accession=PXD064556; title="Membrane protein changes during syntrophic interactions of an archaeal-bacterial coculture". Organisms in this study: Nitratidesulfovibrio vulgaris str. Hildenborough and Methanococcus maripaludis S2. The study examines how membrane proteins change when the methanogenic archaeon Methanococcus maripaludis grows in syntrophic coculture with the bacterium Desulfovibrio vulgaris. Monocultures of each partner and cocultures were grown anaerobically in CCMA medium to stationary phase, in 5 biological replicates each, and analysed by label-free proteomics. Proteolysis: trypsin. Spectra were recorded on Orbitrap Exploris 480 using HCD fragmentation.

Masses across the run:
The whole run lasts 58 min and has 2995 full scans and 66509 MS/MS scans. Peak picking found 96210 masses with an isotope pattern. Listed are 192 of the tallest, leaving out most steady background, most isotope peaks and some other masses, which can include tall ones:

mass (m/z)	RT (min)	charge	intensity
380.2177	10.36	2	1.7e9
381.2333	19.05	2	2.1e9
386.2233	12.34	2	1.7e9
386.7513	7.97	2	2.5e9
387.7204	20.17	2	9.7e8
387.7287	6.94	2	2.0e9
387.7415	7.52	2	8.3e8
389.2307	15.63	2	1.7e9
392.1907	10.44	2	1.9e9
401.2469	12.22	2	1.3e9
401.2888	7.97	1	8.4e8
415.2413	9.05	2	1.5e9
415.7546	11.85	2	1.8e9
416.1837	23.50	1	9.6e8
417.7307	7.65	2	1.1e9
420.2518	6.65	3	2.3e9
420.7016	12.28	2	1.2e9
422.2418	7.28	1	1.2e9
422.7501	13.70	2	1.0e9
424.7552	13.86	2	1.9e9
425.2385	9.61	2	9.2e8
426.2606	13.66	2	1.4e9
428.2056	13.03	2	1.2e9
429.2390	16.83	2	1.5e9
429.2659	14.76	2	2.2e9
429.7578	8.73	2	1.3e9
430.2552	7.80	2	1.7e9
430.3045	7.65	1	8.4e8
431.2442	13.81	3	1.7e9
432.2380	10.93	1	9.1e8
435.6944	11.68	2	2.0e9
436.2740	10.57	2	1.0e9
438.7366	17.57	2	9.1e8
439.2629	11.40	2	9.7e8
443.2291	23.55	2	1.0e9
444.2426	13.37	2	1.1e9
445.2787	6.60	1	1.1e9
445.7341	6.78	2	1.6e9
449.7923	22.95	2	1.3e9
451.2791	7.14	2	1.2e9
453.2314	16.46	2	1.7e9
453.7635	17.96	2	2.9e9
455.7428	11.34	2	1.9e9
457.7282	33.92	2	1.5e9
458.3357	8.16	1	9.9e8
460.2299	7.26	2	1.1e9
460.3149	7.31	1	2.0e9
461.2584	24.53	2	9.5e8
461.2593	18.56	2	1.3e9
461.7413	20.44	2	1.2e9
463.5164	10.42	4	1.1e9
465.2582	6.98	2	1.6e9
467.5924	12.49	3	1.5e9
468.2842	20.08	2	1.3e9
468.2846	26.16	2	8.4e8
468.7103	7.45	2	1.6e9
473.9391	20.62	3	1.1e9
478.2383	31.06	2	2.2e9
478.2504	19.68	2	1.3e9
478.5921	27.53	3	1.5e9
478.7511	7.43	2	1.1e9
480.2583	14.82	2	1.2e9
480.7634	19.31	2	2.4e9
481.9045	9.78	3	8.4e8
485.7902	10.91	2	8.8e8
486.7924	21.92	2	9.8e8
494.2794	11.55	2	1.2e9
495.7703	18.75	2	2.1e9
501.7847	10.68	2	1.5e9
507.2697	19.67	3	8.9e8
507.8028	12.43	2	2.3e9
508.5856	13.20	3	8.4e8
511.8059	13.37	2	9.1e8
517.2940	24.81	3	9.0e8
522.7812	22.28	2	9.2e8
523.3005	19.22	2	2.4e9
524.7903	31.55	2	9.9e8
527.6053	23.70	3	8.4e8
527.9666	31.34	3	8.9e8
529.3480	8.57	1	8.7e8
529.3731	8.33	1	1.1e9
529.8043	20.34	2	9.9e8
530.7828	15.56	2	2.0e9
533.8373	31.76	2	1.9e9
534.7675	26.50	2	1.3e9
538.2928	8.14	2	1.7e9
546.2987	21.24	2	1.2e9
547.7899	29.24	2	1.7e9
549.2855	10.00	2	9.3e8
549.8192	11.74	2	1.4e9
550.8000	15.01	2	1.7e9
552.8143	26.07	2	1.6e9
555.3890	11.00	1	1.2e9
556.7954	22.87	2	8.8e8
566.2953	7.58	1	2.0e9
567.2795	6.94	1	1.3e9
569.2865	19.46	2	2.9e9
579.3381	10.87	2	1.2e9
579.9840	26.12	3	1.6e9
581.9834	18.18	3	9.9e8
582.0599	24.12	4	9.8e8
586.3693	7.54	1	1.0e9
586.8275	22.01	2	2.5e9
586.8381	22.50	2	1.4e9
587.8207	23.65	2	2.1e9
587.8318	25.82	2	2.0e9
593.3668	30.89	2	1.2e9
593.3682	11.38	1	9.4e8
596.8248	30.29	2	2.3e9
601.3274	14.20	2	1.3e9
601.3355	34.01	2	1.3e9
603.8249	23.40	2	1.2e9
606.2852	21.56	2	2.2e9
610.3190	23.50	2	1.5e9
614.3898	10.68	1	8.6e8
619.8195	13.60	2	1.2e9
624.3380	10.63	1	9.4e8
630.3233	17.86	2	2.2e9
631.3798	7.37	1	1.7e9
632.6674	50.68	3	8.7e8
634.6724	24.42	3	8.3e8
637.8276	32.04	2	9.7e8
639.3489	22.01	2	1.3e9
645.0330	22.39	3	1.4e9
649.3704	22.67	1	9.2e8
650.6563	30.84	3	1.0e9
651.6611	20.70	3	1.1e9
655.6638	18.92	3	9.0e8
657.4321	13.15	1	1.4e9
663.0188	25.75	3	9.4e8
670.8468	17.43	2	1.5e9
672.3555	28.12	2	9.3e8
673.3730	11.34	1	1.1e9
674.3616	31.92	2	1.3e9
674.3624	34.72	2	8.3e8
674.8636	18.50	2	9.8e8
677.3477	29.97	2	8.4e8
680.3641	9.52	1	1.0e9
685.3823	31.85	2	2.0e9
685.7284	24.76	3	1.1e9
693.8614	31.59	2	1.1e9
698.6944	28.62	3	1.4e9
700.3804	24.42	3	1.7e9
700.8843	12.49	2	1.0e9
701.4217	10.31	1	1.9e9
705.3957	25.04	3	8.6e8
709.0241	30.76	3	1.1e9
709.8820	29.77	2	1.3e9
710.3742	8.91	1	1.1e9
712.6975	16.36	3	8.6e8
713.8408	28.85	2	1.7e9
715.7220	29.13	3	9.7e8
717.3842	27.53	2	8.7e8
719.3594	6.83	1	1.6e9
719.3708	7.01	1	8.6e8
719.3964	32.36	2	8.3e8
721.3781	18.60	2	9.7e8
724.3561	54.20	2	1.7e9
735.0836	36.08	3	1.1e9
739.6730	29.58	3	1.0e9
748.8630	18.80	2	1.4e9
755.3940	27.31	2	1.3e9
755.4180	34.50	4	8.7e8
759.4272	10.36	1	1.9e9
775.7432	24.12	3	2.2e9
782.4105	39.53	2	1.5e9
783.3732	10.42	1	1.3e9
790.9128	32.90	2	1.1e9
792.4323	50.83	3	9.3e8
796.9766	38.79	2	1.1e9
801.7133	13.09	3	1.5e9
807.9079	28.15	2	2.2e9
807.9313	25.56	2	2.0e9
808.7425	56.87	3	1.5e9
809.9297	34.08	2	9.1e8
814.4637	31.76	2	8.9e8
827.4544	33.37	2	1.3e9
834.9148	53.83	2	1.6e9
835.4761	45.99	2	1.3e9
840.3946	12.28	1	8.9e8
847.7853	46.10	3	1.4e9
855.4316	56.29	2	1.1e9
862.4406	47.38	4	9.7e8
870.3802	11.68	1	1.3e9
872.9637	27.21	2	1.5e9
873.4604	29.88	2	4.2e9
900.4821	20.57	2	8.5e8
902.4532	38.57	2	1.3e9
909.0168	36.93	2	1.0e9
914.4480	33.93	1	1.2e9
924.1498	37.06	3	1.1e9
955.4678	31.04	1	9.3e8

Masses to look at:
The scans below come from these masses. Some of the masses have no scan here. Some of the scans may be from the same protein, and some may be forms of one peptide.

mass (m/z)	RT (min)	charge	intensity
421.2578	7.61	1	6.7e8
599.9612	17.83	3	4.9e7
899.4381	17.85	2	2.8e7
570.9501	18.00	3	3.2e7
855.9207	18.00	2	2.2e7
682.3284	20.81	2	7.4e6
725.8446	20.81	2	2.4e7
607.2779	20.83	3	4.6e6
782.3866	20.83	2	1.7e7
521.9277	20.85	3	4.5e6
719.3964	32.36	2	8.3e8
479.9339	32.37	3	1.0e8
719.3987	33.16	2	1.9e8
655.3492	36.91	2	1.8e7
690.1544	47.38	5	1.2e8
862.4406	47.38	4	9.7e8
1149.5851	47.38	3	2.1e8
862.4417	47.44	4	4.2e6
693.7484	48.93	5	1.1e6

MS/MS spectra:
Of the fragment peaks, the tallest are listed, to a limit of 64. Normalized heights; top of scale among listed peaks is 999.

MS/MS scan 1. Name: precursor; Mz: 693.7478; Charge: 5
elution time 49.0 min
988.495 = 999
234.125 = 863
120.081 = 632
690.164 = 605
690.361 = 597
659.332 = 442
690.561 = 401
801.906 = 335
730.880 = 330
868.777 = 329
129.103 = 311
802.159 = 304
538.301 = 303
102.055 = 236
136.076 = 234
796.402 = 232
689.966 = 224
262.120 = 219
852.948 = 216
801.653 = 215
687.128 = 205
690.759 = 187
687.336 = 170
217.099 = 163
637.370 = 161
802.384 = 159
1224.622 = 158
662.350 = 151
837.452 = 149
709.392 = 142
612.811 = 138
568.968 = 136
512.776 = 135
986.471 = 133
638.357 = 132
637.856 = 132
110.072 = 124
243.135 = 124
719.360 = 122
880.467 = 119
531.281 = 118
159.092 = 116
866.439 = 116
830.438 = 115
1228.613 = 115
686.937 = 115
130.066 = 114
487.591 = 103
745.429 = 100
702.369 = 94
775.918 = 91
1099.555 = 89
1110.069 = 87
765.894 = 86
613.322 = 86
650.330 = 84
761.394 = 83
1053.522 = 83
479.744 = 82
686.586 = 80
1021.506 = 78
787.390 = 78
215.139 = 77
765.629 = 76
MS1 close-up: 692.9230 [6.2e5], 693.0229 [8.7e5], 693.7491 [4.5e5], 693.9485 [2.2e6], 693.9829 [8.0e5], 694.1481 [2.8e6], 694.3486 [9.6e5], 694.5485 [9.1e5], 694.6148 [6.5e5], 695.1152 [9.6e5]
Peptide: NFGSWLYHEILEP[Oxidation]GVLMHVAESGDKVYTVR with an M+2 precursor
Match probability: 0.50
Could also be: NFGSW[Oxidation]LYHEILEPGVLMHVAESGDKVYTVR with an M+2 precursor (0.15); NFGSWLYH[Oxidation]EILEPGVLMHVAESGDKVYTVR with an M+2 precursor (0.15)
Source protein: Sulfite reductase, dissimilatory-type subunit beta (dsvB, P45575, Nitratidesulfovibrio vulgaris), if the peptide is right
Annotation under the best match: y4 = 538.301, y5 +V = 637.370, y9++ = 512.776, y11 +AE = 1224.622, y11++ = 612.811, y12++ +V = 662.350, y13++ +H = 730.880, y13+++ = 487.591, y14++ +M = 796.402, y15++ +L = 852.948, y15+++ = 568.968, b2 +NF = 262.120, y14-H2O++ = 787.390, b6-H2O = 687.336, a2 = 234.125, prec++++ = 866.439, immonium E = 102.055, immonium H = 110.072, immonium F = 120.081, immonium Y = 136.076, immonium W = 159.092

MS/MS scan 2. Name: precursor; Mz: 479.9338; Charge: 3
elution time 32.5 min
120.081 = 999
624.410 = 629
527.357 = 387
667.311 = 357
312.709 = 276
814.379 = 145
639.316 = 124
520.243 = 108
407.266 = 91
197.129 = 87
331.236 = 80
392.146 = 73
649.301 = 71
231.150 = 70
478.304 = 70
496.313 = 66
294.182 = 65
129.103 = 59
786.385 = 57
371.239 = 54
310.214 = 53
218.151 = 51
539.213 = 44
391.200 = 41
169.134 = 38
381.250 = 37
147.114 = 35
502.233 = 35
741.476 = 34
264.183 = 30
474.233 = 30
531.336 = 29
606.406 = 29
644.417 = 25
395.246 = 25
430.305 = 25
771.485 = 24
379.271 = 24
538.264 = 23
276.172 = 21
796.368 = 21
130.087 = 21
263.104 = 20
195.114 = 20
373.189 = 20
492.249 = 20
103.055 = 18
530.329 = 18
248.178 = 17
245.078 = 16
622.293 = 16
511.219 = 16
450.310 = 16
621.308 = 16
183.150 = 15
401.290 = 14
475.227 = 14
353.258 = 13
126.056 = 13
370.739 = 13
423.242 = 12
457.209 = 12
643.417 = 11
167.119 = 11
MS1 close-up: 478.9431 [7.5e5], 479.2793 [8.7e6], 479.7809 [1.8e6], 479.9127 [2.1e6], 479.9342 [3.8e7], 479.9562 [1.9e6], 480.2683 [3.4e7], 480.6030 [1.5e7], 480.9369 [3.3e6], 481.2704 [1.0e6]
Peptide: KFDEFFPPVIAK
Match probability: 0.99
Source protein: Sulfite reductase, dissimilatory-type subunit beta (dsvB, P45575, Nitratidesulfovibrio vulgaris)
Annotation: y1 +K = 147.114, y2 +A = 218.151, y3 +I = 331.236, y4 +V = 430.305, y5 +P = 527.357, y5++ = 264.183, y6 +P = 624.410, y6++ = 312.709, y7 +F = 771.485, b2 +KF = 276.172, b3 +D = 391.200, b4 +E = 520.243, b5 +F = 667.311, b6 +F = 814.379, y1-H2O = 129.103, y1-NH3 = 130.087, b3-H2O = 373.189, b4-H2O = 502.233, b5-H2O = 649.301, b6-H2O = 796.368, a2 = 248.178, a4 = 492.249, a5 = 639.316, a6 = 786.385, int PP-CO = 167.119, int PV-CO = 169.134, int PP = 195.114, int PV = 197.129, int DE = 245.078, int FD = 263.104, int PPV = 294.182, int PVI = 310.214, int PVIA = 381.250, int FDE = 392.146, int PPVI = 407.266, int PPVIA = 478.304, int FDEF = 539.213, immonium F = 120.081

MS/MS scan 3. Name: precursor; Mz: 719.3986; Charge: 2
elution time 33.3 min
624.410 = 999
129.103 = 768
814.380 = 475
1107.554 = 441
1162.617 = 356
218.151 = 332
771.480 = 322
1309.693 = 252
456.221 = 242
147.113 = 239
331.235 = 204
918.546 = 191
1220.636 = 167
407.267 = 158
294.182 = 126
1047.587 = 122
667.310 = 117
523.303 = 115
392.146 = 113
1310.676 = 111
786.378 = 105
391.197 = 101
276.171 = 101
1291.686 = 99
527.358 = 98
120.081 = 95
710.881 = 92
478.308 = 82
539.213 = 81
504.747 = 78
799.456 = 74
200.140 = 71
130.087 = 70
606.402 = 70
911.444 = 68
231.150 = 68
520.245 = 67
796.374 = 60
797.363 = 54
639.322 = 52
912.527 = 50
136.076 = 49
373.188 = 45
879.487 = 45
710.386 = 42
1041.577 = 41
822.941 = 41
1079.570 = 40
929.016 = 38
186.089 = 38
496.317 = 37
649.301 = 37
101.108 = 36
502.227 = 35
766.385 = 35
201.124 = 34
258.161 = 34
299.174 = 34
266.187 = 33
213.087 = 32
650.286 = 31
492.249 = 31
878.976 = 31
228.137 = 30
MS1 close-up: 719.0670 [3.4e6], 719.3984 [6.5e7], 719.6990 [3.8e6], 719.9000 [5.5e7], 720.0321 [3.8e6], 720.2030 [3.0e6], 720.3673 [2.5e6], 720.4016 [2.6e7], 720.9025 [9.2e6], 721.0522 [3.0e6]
Same neutral mass as scan 2, at another charge. The peaks in common include scan 2's b5, b6, y1, y2, y3, y5, y6 and y7.
Peptide: KFDEFFPPVIAK
Match probability: 0.99
Source protein: Sulfite reductase, dissimilatory-type subunit beta (dsvB, P45575, Nitratidesulfovibrio vulgaris)
Annotation: y1 +K = 147.113, y2 +A = 218.151, y3 +I = 331.235, y5 +PV = 527.358, y6 +P = 624.410, y7 +F = 771.480, y8 +F = 918.546, y9 +E = 1047.587, y10 +D = 1162.617, y11 +F = 1309.693, b2 +KF = 276.171, b3 +D = 391.197, b4 +E = 520.245, b5 +F = 667.310, b6 +F = 814.380, b7 +P = 911.444, b7++ = 456.221, b8++ +P = 504.747, b9 +V = 1107.554, b10 +I = 1220.636, b11 +A = 1291.686, y1-H2O = 129.103, y1-NH3 = 130.087, y2-H2O = 200.140, y2-NH3 = 201.124, b2-H2O = 258.161, b3-H2O = 373.188, b4-H2O = 502.227, b5-H2O = 649.301, b5-NH3 = 650.286, b6-H2O = 796.374, b6-NH3 = 797.363, a1 = 101.108, a4 = 492.249, prec-H2O++ = 710.386, prec-NH3++ = 710.881, int PPV = 294.182, int FDE = 392.146, int PPVI = 407.267, int PPVIA = 478.308, int FDEF = 539.213, immonium F = 120.081

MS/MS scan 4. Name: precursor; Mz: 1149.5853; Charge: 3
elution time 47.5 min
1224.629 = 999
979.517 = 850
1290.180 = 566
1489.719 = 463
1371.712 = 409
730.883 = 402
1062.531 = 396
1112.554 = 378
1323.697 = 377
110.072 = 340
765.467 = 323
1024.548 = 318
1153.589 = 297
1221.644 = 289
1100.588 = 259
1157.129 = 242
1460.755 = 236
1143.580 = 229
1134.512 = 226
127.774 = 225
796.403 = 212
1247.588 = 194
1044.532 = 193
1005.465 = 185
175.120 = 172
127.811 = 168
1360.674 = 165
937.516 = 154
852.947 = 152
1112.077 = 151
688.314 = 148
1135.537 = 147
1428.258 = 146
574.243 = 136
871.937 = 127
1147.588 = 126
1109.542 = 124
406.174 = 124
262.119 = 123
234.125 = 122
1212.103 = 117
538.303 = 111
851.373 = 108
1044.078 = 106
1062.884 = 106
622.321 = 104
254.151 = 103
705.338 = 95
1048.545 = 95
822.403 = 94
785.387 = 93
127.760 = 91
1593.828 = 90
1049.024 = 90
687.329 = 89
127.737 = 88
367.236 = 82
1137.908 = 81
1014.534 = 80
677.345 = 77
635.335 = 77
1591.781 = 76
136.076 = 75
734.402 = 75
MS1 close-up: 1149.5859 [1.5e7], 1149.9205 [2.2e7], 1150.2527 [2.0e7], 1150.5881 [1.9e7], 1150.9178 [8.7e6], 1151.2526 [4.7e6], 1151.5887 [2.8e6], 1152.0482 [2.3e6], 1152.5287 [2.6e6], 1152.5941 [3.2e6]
Peptide: NFGSWLYHEILEPGVLMHVAESGDKVYTVR
Match probability: 0.99
Source protein: Sulfite reductase, dissimilatory-type subunit beta (dsvB, P45575, Nitratidesulfovibrio vulgaris)
Annotation: y1 +R = 175.120, y4 +YTV = 538.303, y6 +KV = 765.467, y8 +GD = 937.516, y9 +S = 1024.548, y10 +E = 1153.589, y11 +A = 1224.629, y12 +V = 1323.697, y13 +H = 1460.755, y13++ = 730.883, y14 +M = 1591.781, y14++ = 796.403, y15++ +L = 852.947, y18++ +PGV = 979.517, y20++ +LE = 1100.588, y21++ +I = 1157.129, y22++ +E = 1221.644, y23++ +H = 1290.180, y24++ +Y = 1371.712, y25++ +L = 1428.258, b2 +NF = 262.119, b4 +GS = 406.174, b6 +WL = 705.338, b8 +YH = 1005.465, b9 +E = 1134.512, b10 +I = 1247.588, b11 +L = 1360.674, b12 +E = 1489.719, b14++ +PG = 822.403, b15++ +V = 871.937, b18++ +LMH = 1062.531, b19++ +V = 1112.077, b20++ +A = 1147.588, b21++ +E = 1212.103, b5-H2O = 574.243, b6-H2O = 687.329, b6-NH3 = 688.314, b7-NH3 = 851.373, b13-NH3++ = 785.387, a2 = 234.125, a6 = 677.345, prec-H2O+++ = 1143.580, int PGV = 254.151, int PGVL = 367.236, int PGVLMH = 635.335, immonium H = 110.072, immonium Y = 136.076

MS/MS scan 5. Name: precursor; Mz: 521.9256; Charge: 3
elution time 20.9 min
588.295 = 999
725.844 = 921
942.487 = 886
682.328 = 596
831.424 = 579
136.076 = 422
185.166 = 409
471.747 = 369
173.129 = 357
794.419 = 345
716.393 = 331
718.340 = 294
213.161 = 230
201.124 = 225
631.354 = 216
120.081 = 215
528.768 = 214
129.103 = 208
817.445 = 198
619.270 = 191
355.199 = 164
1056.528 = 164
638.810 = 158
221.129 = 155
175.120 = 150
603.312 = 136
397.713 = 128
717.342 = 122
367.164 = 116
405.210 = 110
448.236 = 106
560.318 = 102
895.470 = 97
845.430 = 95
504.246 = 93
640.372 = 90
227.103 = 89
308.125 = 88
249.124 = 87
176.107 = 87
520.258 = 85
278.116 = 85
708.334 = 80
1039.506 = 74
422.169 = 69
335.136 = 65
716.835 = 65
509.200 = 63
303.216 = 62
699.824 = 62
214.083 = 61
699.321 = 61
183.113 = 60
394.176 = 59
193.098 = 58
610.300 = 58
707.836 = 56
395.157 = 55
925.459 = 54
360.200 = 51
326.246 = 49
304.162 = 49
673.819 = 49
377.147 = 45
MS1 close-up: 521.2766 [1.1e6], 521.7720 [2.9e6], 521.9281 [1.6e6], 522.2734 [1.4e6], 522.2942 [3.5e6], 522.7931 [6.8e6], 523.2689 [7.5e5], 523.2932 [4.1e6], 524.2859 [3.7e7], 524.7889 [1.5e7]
Peptide: ISSGYNPEKPMANR
Match probability: 0.99
Source protein: Sulfite reductase, dissimilatory-type subunit beta (dsvB, P45575, Nitratidesulfovibrio vulgaris)
Annotation: y1 +R = 175.120, y3 +AN = 360.200, y5 +PM = 588.295, y6 +K = 716.393, y7 +E = 845.430, y8 +P = 942.487, y8++ = 471.747, y9 +N = 1056.528, y9++ = 528.768, y10++ +Y = 610.300, y11++ +G = 638.810, y12++ +S = 682.328, y13++ +S = 725.844, b2 +IS = 201.124, y8-NH3 = 925.459, y9-NH3 = 1039.506, y9-NH3++ = 520.258, y12-NH3++ = 673.819, y13-H2O++ = 716.835, b2-H2O = 183.113, a2 = 173.129, int PE = 227.103, int YN = 278.116, int SGY = 308.125, int GYN = 335.136, int PEK = 355.199, int SSGY = 395.157, int SGYN = 422.169, immonium Y = 136.076

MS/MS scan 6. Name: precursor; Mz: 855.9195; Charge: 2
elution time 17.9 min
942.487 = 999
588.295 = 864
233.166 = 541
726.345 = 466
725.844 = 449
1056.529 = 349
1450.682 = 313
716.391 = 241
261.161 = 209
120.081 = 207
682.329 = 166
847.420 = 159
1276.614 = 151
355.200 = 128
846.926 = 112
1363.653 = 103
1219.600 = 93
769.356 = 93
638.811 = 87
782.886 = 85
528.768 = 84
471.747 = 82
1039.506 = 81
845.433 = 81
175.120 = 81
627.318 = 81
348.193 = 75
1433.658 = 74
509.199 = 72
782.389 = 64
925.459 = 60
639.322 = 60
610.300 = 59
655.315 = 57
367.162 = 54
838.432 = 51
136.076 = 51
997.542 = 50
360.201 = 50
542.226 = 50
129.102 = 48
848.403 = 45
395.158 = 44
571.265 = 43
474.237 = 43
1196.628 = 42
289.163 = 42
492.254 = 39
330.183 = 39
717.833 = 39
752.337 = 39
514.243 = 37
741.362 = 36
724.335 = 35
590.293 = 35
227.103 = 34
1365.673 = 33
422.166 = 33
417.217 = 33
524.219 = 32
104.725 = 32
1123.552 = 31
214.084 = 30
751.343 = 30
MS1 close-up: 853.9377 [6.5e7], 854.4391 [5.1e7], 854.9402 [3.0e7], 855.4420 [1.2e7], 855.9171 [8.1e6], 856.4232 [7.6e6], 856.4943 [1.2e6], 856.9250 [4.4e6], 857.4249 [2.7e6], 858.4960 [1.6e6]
Relative to scan 5, the neutral mass is about 147.07 Da heavier. The peaks in common include that scan's y8, y8++, y9, y9++, y10++, y11++, y12++ and y13++. Moved by the same mass: scan 5's b2 to 348.193 (b3 here).
Peptide: FISSGYNPEKPMANR
Match probability: 0.99
Source protein: Sulfite reductase, dissimilatory-type subunit beta (dsvB, P45575, Nitratidesulfovibrio vulgaris)
Annotation: y1 +R = 175.120, y2 +N = 289.163, y3 +A = 360.201, y5 +PM = 588.295, y6 +K = 716.391, y7 +E = 845.433, y8 +P = 942.487, y8++ = 471.747, y9 +N = 1056.529, y9++ = 528.768, y10 +Y = 1219.600, y10++ = 610.300, y11 +G = 1276.614, y11++ = 638.811, y12 +S = 1363.653, y12++ = 682.329, y13 +S = 1450.682, y13++ = 725.844, y14++ +I = 782.389, b2 +FI = 261.161, b3 +S = 348.193, b6 +SGY = 655.315, b7 +N = 769.356, b10 +PEK = 1123.552, y5-NH3 = 571.265, y8-NH3 = 925.459, y9-NH3 = 1039.506, y13-NH3 = 1433.658, b3-H2O = 330.183, b4-H2O = 417.217, b5-H2O = 474.237, b7-H2O = 751.343, b8-H2O = 848.403, a2 = 233.166, a6 = 627.318, a7 = 741.362, int PE = 227.103, int PEK = 355.200, int SSGY = 395.158, int SGYN = 422.166, immonium F = 120.081, immonium Y = 136.076, y13++ iso1 = 726.345, y14++ iso1 = 782.886

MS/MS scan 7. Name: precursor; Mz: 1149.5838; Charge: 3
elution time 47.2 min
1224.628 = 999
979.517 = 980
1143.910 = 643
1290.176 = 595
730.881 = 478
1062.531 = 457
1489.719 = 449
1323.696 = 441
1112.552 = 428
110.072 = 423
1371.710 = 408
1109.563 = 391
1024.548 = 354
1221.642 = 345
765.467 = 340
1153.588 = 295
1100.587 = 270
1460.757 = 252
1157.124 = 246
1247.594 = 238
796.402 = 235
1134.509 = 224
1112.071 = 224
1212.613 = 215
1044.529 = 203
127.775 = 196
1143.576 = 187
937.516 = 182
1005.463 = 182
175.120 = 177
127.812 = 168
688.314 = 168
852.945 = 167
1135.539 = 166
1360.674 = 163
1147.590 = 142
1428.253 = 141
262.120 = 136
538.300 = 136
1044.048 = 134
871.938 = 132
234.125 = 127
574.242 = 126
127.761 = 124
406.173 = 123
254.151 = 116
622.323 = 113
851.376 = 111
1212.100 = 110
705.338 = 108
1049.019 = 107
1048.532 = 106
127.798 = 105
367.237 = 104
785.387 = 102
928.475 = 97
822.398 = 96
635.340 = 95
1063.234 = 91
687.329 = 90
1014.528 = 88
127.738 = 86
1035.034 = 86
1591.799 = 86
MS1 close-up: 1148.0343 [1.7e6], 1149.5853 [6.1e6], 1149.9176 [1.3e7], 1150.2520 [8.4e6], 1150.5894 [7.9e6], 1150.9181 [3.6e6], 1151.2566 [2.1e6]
The same precursor as scan 4 and at about the same time. Recurring here: that scan's y15++, y18++, y20++, y21++, y22++, y23++, y24++ and y25++.
Peptide: NFGSWLYHEILEPGVLMHVAESGDKVYTVR
Match probability: 0.99
Source protein: Sulfite reductase, dissimilatory-type subunit beta (dsvB, P45575, Nitratidesulfovibrio vulgaris)
Annotation: y1 +R = 175.120, y4 +YTV = 538.300, y6 +KV = 765.467, y8 +GD = 937.516, y9 +S = 1024.548, y10 +E = 1153.588, y11 +A = 1224.628, y12 +V = 1323.696, y13 +H = 1460.757, y13++ = 730.881, y14 +M = 1591.799, y14++ = 796.402, y15++ +L = 852.945, y18++ +PGV = 979.517, y19++ +E = 1044.048, y20++ +L = 1100.587, y21++ +I = 1157.124, y22++ +E = 1221.642, y23++ +H = 1290.176, y24++ +Y = 1371.710, y25++ +L = 1428.253, b2 +NF = 262.120, b4 +GS = 406.173, b6 +WL = 705.338, b8 +YH = 1005.463, b9 +E = 1134.509, b10 +I = 1247.594, b11 +L = 1360.674, b12 +E = 1489.719, b14++ +PG = 822.398, b15++ +V = 871.938, b16++ +L = 928.475, b18++ +MH = 1062.531, b19++ +V = 1112.071, b20++ +A = 1147.590, b21++ +E = 1212.100, y19-H2O++ = 1035.034, b5-H2O = 574.242, b6-H2O = 687.329, b6-NH3 = 688.314, b7-NH3 = 851.376, a2 = 234.125, prec-H2O+++ = 1143.576, prec-NH3+++ = 1143.910, int PGV = 254.151, int PGVL = 367.237, int PGVLMH = 635.340, immonium H = 110.072

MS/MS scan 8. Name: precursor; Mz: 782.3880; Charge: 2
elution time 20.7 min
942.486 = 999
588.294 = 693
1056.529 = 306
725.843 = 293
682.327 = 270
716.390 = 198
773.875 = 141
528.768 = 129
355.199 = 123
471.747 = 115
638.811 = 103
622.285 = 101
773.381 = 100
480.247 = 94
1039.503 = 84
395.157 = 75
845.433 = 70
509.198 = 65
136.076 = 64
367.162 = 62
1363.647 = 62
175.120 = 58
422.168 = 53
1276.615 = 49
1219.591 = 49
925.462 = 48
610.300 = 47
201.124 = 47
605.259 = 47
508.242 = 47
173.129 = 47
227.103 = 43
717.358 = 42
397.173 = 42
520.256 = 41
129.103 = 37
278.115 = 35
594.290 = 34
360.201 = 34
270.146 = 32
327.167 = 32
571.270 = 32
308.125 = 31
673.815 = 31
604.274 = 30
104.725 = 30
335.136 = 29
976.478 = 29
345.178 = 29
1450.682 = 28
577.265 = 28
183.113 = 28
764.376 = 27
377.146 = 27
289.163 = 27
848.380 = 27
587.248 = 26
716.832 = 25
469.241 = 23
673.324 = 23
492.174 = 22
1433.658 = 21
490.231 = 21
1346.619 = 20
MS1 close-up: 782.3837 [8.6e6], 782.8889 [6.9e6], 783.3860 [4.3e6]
The same neutral mass as scan 5, at another charge and at about the same time. The peaks in common include that scan's y8, y8++, y9, y9++, y10++, y11++, y12++ and y13++.
Peptide: ISSGYNPEKPMANR
Match probability: 0.99
Source protein: Sulfite reductase, dissimilatory-type subunit beta (dsvB, P45575, Nitratidesulfovibrio vulgaris)
Annotation: y1 +R = 175.120, y2 +N = 289.163, y3 +A = 360.201, y5 +PM = 588.294, y6 +K = 716.390, y7 +E = 845.433, y8 +P = 942.486, y8++ = 471.747, y9 +N = 1056.529, y9++ = 528.768, y10 +Y = 1219.591, y10++ = 610.300, y11 +G = 1276.615, y11++ = 638.811, y12 +S = 1363.647, y12++ = 682.327, y13 +S = 1450.682, y13++ = 725.843, b2 +IS = 201.124, b4 +SG = 345.178, b5 +Y = 508.242, b6 +N = 622.285, b8 +PE = 848.380, b9 +K = 976.478, y5-NH3 = 571.270, y8-NH3 = 925.462, y9-NH3 = 1039.503, y9-NH3++ = 520.256, y12-NH3 = 1346.619, y12-H2O++ = 673.324, y12-NH3++ = 673.815, y13-NH3 = 1433.658, y13-H2O++ = 716.832, b2-H2O = 183.113, b3-H2O = 270.146, b4-H2O = 327.167, b5-H2O = 490.231, b6-H2O = 604.274, b6-NH3 = 605.259, a2 = 173.129, a5 = 480.247, a6 = 594.290, prec-H2O++ = 773.381, prec-NH3++ = 773.875, int PE = 227.103, int YN = 278.115, int SGY = 308.125, int GYN = 335.136, int PEK = 355.199, int SSGY = 395.157, int SGYN = 422.168, int NPEK = 469.241, immonium Y = 136.076

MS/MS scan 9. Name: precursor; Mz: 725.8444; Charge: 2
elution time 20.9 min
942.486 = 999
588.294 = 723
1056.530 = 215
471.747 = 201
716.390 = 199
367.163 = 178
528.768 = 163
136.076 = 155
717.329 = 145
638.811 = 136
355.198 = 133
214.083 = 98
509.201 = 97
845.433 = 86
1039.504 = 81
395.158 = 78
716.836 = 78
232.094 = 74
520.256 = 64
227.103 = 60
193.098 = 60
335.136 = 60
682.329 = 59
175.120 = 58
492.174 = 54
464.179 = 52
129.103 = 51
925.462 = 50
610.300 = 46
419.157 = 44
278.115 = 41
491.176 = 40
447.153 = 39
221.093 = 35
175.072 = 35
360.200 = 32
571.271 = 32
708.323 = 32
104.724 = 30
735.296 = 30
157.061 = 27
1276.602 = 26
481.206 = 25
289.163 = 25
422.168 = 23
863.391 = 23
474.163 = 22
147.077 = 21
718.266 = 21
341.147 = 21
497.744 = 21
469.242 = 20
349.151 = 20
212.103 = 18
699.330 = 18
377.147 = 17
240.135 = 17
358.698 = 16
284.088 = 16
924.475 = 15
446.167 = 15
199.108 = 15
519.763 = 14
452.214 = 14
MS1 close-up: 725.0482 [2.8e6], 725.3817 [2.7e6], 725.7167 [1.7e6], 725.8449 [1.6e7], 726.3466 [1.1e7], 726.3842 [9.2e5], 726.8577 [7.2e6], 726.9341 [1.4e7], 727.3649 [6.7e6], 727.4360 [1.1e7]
Compared with scan 5, this peptide measures about 113.08 Da lighter. Recurring here: scan 5's y7, y8, y8++, y9, y9++, y10++, y11++ and y12++.
Peptide: SSGYNPEKPMANR
Match probability: 0.99
Source protein: Sulfite reductase, dissimilatory-type subunit beta (dsvB, P45575, Nitratidesulfovibrio vulgaris)
Annotation: y1 +R = 175.120, y2 +N = 289.163, y3 +A = 360.200, y5 +PM = 588.294, y6 +K = 716.390, y6++ = 358.698, y7 +E = 845.433, y8 +P = 942.486, y8++ = 471.747, y9 +N = 1056.530, y9++ = 528.768, y10++ +Y = 610.300, y11++ +G = 638.811, y12++ +S = 682.329, b2 +SS = 175.072, b3 +G = 232.094, b4 +Y = 395.158, b5 +N = 509.201, b7 +PE = 735.296, b8 +K = 863.391, y5-NH3 = 571.271, y8-H2O = 924.475, y8-NH3 = 925.462, y9-NH3 = 1039.504, y9-H2O++ = 519.763, y9-NH3++ = 520.256, b2-H2O = 157.061, b3-H2O = 214.083, b4-H2O = 377.147, b5-NH3 = 492.174, b7-NH3 = 718.266, a2 = 147.077, a4 = 367.163, a5 = 481.206, prec-H2O++ = 716.836, prec-NH3++ = 717.329, int GY-CO = 193.098, int PE-CO = 199.108, int NP = 212.103, int GY = 221.093, int PE = 227.103, int YN = 278.115, int GYN = 335.136, int NPE = 341.147, int PEK = 355.198, int SGYN = 422.168, int NPEK = 469.242, immonium Y = 136.076

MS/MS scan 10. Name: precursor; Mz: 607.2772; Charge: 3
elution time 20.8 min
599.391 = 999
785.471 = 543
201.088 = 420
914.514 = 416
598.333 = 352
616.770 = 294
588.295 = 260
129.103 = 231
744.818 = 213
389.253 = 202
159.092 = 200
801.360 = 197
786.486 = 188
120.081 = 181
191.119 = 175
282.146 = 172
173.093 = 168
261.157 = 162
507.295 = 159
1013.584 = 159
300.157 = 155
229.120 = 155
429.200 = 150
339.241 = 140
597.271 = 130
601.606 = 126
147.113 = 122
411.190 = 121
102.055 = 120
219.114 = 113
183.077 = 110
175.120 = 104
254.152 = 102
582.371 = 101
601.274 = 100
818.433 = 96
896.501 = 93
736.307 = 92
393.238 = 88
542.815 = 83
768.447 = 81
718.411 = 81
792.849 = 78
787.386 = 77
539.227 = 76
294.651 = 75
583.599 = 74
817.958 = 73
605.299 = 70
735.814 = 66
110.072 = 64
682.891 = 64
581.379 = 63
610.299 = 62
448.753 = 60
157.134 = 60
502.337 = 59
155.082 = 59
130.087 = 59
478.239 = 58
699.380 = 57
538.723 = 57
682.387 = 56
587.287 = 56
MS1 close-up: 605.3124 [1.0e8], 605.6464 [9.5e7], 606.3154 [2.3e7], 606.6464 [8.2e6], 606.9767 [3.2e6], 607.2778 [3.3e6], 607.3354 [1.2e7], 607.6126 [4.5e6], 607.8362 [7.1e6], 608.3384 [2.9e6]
Peptide: no reliable match

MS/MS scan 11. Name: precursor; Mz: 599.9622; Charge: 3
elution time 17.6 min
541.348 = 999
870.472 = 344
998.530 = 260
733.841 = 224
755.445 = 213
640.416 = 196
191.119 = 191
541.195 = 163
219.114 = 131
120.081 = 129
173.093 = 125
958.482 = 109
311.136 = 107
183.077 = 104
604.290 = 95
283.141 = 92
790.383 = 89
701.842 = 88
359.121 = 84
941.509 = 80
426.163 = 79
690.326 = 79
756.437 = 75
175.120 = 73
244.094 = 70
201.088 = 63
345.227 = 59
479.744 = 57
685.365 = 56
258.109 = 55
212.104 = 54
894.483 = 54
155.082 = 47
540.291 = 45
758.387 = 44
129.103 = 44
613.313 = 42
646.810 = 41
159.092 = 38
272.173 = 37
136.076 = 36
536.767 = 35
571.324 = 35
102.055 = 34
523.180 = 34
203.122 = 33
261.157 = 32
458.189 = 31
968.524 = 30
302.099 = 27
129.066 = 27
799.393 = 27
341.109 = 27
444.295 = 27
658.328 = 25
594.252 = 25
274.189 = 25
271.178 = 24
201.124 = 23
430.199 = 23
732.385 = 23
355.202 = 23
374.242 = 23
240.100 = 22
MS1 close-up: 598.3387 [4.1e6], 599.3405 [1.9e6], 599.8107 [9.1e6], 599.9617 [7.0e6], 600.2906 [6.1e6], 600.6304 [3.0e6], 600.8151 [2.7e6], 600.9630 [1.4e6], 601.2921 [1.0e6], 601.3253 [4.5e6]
Peptide: AFISSGYNPEKPM[Oxidation]ANR
Match probability: 0.99
Source protein: Sulfite reductase, dissimilatory-type subunit beta (dsvB, P45575, Nitratidesulfovibrio vulgaris)
Annotation: y1 +R = 175.120, y5 = 604.290, y6 +K = 732.385, y8 +PE = 958.482, y8++ = 479.744, y9++ +N = 536.767, y11++ +GY = 646.810, y12++ +S = 690.326, y13++ +S = 733.841, y14++ +I = 790.383, b2 +AF = 219.114, y5-CH4SO = 540.291, y8-CH4SO = 894.483, y12-CH4SO++ = 658.328, y13-CH4SO++ = 701.842, y14-CH4SO++ = 758.387, a2 = 191.119, immonium E = 102.055, immonium F = 120.081, immonium Y = 136.076
Apparently also in the isolation window: EAGADDVPVAVR (2+), giving b2 = 201.088, b3 = 258.109, y2 = 274.189, y3 = 345.227, y4 = 444.295, y5 = 541.348, y6 = 640.416, y7 = 755.445, y8 = 870.472, y9 = 941.509, y10 = 998.530

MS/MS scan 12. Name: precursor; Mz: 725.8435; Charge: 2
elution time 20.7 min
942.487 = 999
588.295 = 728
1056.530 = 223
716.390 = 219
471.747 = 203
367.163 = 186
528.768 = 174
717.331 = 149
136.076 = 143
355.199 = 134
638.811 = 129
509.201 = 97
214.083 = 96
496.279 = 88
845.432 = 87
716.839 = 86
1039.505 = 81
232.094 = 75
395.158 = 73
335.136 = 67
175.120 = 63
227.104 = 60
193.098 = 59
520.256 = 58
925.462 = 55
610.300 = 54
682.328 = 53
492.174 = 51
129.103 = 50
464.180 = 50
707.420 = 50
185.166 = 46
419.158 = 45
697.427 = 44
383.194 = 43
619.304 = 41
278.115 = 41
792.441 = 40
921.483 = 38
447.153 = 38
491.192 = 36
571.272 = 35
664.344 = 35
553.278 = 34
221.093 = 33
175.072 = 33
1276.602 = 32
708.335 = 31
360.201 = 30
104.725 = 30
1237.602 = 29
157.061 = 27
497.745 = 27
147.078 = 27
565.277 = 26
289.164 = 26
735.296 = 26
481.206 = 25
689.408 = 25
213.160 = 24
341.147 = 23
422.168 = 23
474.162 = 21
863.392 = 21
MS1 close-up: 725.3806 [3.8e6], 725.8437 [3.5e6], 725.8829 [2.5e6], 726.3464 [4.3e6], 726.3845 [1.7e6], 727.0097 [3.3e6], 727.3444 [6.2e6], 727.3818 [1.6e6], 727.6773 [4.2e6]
Same precursor as scan 9 and at about the same time. Shared peaks include that scan's y7, y8, y8++, y9, y9++, y10++, y11++ and y12++.
Peptide: SSGYNPEKPMANR
Match probability: 0.99
Source protein: Sulfite reductase, dissimilatory-type subunit beta (dsvB, P45575, Nitratidesulfovibrio vulgaris)
Annotation: y1 +R = 175.120, y2 +N = 289.164, y3 +A = 360.201, y5 +PM = 588.295, y6 +K = 716.390, y7 +E = 845.432, y8 +P = 942.487, y8++ = 471.747, y9 +N = 1056.530, y9++ = 528.768, y10++ +Y = 610.300, y11++ +G = 638.811, y12++ +S = 682.328, b2 +SS = 175.072, b3 +G = 232.094, b4 +Y = 395.158, b5 +N = 509.201, b7 +PE = 735.296, b8 +K = 863.392, y5-NH3 = 571.272, y8-NH3 = 925.462, y9-NH3 = 1039.505, y9-NH3++ = 520.256, b2-H2O = 157.061, b3-H2O = 214.083, b5-H2O = 491.192, b5-NH3 = 492.174, a2 = 147.078, a4 = 367.163, a5 = 481.206, prec-H2O++ = 716.839, prec-NH3++ = 717.331, int GY-CO = 193.098, int GY = 221.093, int PE = 227.104, int YN = 278.115, int GYN = 335.136, int NPE = 341.147, int PEK = 355.199, int SGYN = 422.168, immonium Y = 136.076

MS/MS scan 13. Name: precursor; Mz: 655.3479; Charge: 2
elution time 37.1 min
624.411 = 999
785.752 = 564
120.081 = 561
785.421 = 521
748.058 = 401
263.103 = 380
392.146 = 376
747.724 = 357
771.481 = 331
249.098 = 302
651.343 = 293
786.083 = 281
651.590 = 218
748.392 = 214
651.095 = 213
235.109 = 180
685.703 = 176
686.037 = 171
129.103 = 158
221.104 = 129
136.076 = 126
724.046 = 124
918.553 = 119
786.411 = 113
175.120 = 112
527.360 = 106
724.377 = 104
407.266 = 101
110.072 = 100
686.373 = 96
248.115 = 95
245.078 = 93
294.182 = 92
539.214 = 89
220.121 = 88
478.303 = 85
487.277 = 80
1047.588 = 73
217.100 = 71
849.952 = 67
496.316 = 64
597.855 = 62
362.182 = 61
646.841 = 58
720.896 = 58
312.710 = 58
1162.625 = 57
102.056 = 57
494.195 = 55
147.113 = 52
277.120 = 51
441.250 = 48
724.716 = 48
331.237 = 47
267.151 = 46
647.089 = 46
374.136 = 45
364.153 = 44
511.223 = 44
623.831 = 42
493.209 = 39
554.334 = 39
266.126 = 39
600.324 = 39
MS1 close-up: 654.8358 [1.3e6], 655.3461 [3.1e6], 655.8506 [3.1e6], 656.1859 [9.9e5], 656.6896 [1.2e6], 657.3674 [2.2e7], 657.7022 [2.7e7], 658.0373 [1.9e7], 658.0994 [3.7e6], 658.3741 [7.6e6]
Against scan 2, this peptide measures about 128.10 Da lighter. Shared peaks include scan 2's y1, y3, y5, y6, y6++ and y7. Moved by the same mass: scan 2's b3 to 263.103 (b2 here), b4 to 392.146 (b3 here), b5 to 539.214 (b4 here).
Peptide: FDEFFPPVIAK
Match probability: 0.99
Source protein: Sulfite reductase, dissimilatory-type subunit beta (dsvB, P45575, Nitratidesulfovibrio vulgaris)
Annotation: y1 +K = 147.113, y3 +IA = 331.237, y5 +PV = 527.360, y6 +P = 624.411, y6++ = 312.710, y7 +F = 771.481, y8 +F = 918.553, y9 +E = 1047.588, y10 +D = 1162.625, b2 +FD = 263.103, b3 +E = 392.146, b4 +F = 539.214, y1-H2O = 129.103, b3-H2O = 374.136, a2 = 235.109, a3 = 364.153, a4 = 511.223, prec-NH3++ = 646.841, int PPV = 294.182, int PPVI = 407.266, int FPPV = 441.250, int PPVIA = 478.303, immonium E = 102.056, immonium F = 120.081

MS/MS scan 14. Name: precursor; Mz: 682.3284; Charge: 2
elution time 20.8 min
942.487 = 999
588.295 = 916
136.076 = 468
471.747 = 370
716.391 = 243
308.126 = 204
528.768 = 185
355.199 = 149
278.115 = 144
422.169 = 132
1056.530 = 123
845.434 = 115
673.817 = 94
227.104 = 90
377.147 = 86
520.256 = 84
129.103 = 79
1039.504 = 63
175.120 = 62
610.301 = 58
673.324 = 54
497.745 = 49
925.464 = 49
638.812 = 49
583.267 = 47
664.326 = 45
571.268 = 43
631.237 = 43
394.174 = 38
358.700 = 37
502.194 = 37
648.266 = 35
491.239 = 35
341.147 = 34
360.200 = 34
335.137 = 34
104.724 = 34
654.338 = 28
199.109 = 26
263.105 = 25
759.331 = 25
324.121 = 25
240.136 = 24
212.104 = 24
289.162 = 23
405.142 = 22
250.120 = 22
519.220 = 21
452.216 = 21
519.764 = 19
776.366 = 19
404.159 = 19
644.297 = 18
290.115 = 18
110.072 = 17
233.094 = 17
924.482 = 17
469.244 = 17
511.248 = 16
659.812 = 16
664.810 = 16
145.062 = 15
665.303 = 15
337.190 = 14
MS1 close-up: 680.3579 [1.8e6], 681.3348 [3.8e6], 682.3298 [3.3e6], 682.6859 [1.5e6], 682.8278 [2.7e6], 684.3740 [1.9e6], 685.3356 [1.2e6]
Against scan 12, the neutral mass is about 87.03 Da lighter. The two peak together, so the shorter may have broken off the longer in the ion source. Recurring here: scan 12's y6, y7, y8, y8++, y9, y9++, y10++ and y11++. Moved by the same mass: that scan's b3 to 145.062 (b2 here), b4 to 308.126 (b3 here), b5 to 422.169 (b4 here), b7 to 648.266 (b6 here), b8 to 776.366 (b7 here).
Peptide: SGYNPEKPMANR
Match probability: 0.99
Source protein: Sulfite reductase, dissimilatory-type subunit beta (dsvB, P45575, Nitratidesulfovibrio vulgaris)
Annotation: y1 +R = 175.120, y2 +N = 289.162, y3 +A = 360.200, y4 +M = 491.239, y5 +P = 588.295, y6 +K = 716.391, y6++ = 358.700, y7 +E = 845.434, y8 +P = 942.487, y8++ = 471.747, y9 +N = 1056.530, y9++ = 528.768, y10++ +Y = 610.301, y11++ +G = 638.812, b2 +SG = 145.062, b3 +Y = 308.126, b4 +N = 422.169, b5 +P = 519.220, b6 +E = 648.266, b7 +K = 776.366, y5-NH3 = 571.268, y8-H2O = 924.482, y8-NH3 = 925.464, y9-NH3 = 1039.504, y9-H2O++ = 519.764, y9-NH3++ = 520.256, b3-H2O = 290.115, b4-H2O = 404.159, b4-NH3 = 405.142, b5-NH3 = 502.194, b6-NH3 = 631.237, b7-NH3 = 759.331, a4 = 394.174, prec-H2O++ = 673.324, prec-NH3++ = 673.817, int PE-CO = 199.109, int NP = 212.104, int PE = 227.104, int YN-CO = 250.120, int YN = 278.115, int GYN = 335.137, int PEK-H2O = 337.190, int NPE = 341.147, int PEK = 355.199, int NPEK = 469.244, immonium Y = 136.076

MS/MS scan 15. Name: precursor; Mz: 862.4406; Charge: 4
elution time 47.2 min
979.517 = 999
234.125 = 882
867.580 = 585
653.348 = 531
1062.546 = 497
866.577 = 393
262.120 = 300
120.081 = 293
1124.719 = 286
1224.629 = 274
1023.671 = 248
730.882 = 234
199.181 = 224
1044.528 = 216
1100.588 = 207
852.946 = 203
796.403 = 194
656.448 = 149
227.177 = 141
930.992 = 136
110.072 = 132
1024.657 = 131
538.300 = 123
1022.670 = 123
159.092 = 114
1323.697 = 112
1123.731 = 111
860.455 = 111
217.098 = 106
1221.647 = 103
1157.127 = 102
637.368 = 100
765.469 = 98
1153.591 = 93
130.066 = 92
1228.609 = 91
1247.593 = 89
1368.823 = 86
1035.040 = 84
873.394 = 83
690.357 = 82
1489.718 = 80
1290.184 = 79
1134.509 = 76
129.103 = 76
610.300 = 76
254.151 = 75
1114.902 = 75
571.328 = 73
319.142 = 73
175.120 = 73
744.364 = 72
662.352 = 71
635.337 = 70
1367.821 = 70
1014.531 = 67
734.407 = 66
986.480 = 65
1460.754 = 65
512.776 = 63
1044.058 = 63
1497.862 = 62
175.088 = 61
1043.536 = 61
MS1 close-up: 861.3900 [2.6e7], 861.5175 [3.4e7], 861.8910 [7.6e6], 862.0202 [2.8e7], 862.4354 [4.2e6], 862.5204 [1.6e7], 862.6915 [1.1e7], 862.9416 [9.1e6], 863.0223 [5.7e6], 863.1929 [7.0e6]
The same neutral mass as scan 4, at another charge and at about the same time. Shared peaks include that scan's y13++, y14++, y15++, y18++, y20++, y21++, y22++ and y23++.
Peptide: NFGSWLYHEILEPGVLMHVAESGDKVYTVR
Match probability: 0.99
Source protein: Sulfite reductase, dissimilatory-type subunit beta (dsvB, P45575, Nitratidesulfovibrio vulgaris)
Annotation: y1 +R = 175.120, y4 +YTV = 538.300, y5 +V = 637.368, y6 +K = 765.469, y9++ +SGD = 512.776, y10 +E = 1153.591, y11 +A = 1224.629, y12 +V = 1323.697, y12++ = 662.352, y13 +H = 1460.754, y13++ = 730.882, y14++ +M = 796.403, y15++ +L = 852.946, y17++ +GV = 930.992, y18++ +P = 979.517, y18+++ = 653.348, y20++ +LE = 1100.588, y21++ +I = 1157.127, y22++ +E = 1221.647, y23++ +H = 1290.184, y23+++ = 860.455, y26+++ +WLY = 1014.531, y27+++ +S = 1043.536, y28+++ +G = 1062.546, b2 +NF = 262.120, b3 +G = 319.142, b9 = 1134.509, b10 +I = 1247.593, b12 +LE = 1489.718, y19-H2O++ = 1035.040, a2 = 234.125, int IL-CO = 199.181, int IL = 227.177, int PGV = 254.151, int PGVLMH = 635.337, immonium H = 110.072, immonium F = 120.081, immonium W = 159.092

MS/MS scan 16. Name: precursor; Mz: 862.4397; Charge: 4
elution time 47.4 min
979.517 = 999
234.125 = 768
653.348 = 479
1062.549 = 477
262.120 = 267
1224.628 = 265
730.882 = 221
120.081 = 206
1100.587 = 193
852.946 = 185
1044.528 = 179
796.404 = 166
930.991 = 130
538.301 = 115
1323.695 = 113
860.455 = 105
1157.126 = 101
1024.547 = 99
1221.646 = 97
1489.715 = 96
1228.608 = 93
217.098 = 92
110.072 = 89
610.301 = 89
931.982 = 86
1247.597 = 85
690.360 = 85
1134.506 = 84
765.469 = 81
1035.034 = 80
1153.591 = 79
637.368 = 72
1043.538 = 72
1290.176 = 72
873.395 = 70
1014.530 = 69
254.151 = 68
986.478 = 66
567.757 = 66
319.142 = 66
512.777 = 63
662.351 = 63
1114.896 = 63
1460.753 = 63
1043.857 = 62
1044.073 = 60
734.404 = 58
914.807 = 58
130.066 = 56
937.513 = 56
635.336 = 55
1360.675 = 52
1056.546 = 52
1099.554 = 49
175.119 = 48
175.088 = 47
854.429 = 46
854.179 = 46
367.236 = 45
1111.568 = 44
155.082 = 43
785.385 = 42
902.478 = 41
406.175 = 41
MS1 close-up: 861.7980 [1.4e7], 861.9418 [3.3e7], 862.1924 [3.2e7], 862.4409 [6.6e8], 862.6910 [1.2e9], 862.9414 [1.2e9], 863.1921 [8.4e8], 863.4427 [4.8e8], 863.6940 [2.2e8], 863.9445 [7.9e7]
Same neutral mass as scan 7, in a different charge state and at about the same time. Recurring here: scan 7's y13++, y14++, y15++, y18++, y20++, y21++, y22++ and y23++.
Peptide: NFGSWLYHEILEPGVLMHVAESGDKVYTVR
Match probability: 0.99
Source protein: Sulfite reductase, dissimilatory-type subunit beta (dsvB, P45575, Nitratidesulfovibrio vulgaris)
Annotation: y1 +R = 175.119, y4 +YTV = 538.301, y5 +V = 637.368, y6 +K = 765.469, y8 +GD = 937.513, y9 +S = 1024.547, y9++ = 512.777, y10 +E = 1153.591, y11 +A = 1224.628, y12 +V = 1323.695, y12++ = 662.351, y13 +H = 1460.753, y13++ = 730.882, y14++ +M = 796.404, y15++ +L = 852.946, y16++ +V = 902.478, y17++ +G = 930.991, y18++ +P = 979.517, y18+++ = 653.348, y20++ +LE = 1100.587, y21++ +I = 1157.126, y22++ +E = 1221.646, y23++ +H = 1290.176, y23+++ = 860.455, y24+++ +Y = 914.807, y26+++ +WL = 1014.530, y27+++ +S = 1043.538, y28+++ +G = 1062.549, y29+++ +F = 1111.568, b2 +NF = 262.120, b3 +G = 319.142, b4 +S = 406.175, b9 = 1134.506, b9++ = 567.757, b10 +I = 1247.597, b11 +L = 1360.675, b12 +E = 1489.715, y19-H2O++ = 1035.034, a2 = 234.125, int PG = 155.082, int PGV = 254.151, int PGVL = 367.236, int PGVLMH = 635.336, immonium H = 110.072, immonium F = 120.081

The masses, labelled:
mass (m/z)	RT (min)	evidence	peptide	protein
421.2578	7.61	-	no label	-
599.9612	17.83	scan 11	AFISSGYNPEKPM[Oxidation]ANR	dsvB
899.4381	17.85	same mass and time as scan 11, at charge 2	AFISSGYNPEKPM[Oxidation]ANR	dsvB
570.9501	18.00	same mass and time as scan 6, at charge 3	FISSGYNPEKPMANR	dsvB
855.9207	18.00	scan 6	FISSGYNPEKPMANR	dsvB
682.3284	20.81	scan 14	SGYNPEKPMANR	dsvB
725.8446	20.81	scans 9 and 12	SSGYNPEKPMANR	dsvB
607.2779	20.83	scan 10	no label	-
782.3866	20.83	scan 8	ISSGYNPEKPMANR	dsvB
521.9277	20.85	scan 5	ISSGYNPEKPMANR	dsvB
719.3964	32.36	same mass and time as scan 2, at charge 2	KFDEFFPPVIAK	dsvB
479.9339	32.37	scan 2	KFDEFFPPVIAK	dsvB
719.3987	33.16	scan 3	KFDEFFPPVIAK	dsvB
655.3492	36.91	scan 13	FDEFFPPVIAK	dsvB
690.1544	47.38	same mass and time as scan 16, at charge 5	NFGSWLYHEILEPGVLMHVAESGDKVYTVR	dsvB
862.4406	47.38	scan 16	NFGSWLYHEILEPGVLMHVAESGDKVYTVR	dsvB
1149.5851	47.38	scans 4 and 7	NFGSWLYHEILEPGVLMHVAESGDKVYTVR	dsvB
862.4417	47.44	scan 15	NFGSWLYHEILEPGVLMHVAESGDKVYTVR	dsvB
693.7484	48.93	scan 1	NFGSWLYHEILEP[Oxidation]GVLMHVAESGDKVYTVR with an M+2 precursor (uncertain)	dsvB, if the peptide is right

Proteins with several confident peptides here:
- Scans 2, 3, 4, 5, 6, 7, 8, 9, 11, 12, 13, 14, 15 and 16: 8 peptides of Sulfite reductase, dissimilatory-type subunit beta (dsvB, P45575, Nitratidesulfovibrio vulgaris). These scans cover residues 2-17 and 25-66 of its 381 residues. Scan 1 may belong here too.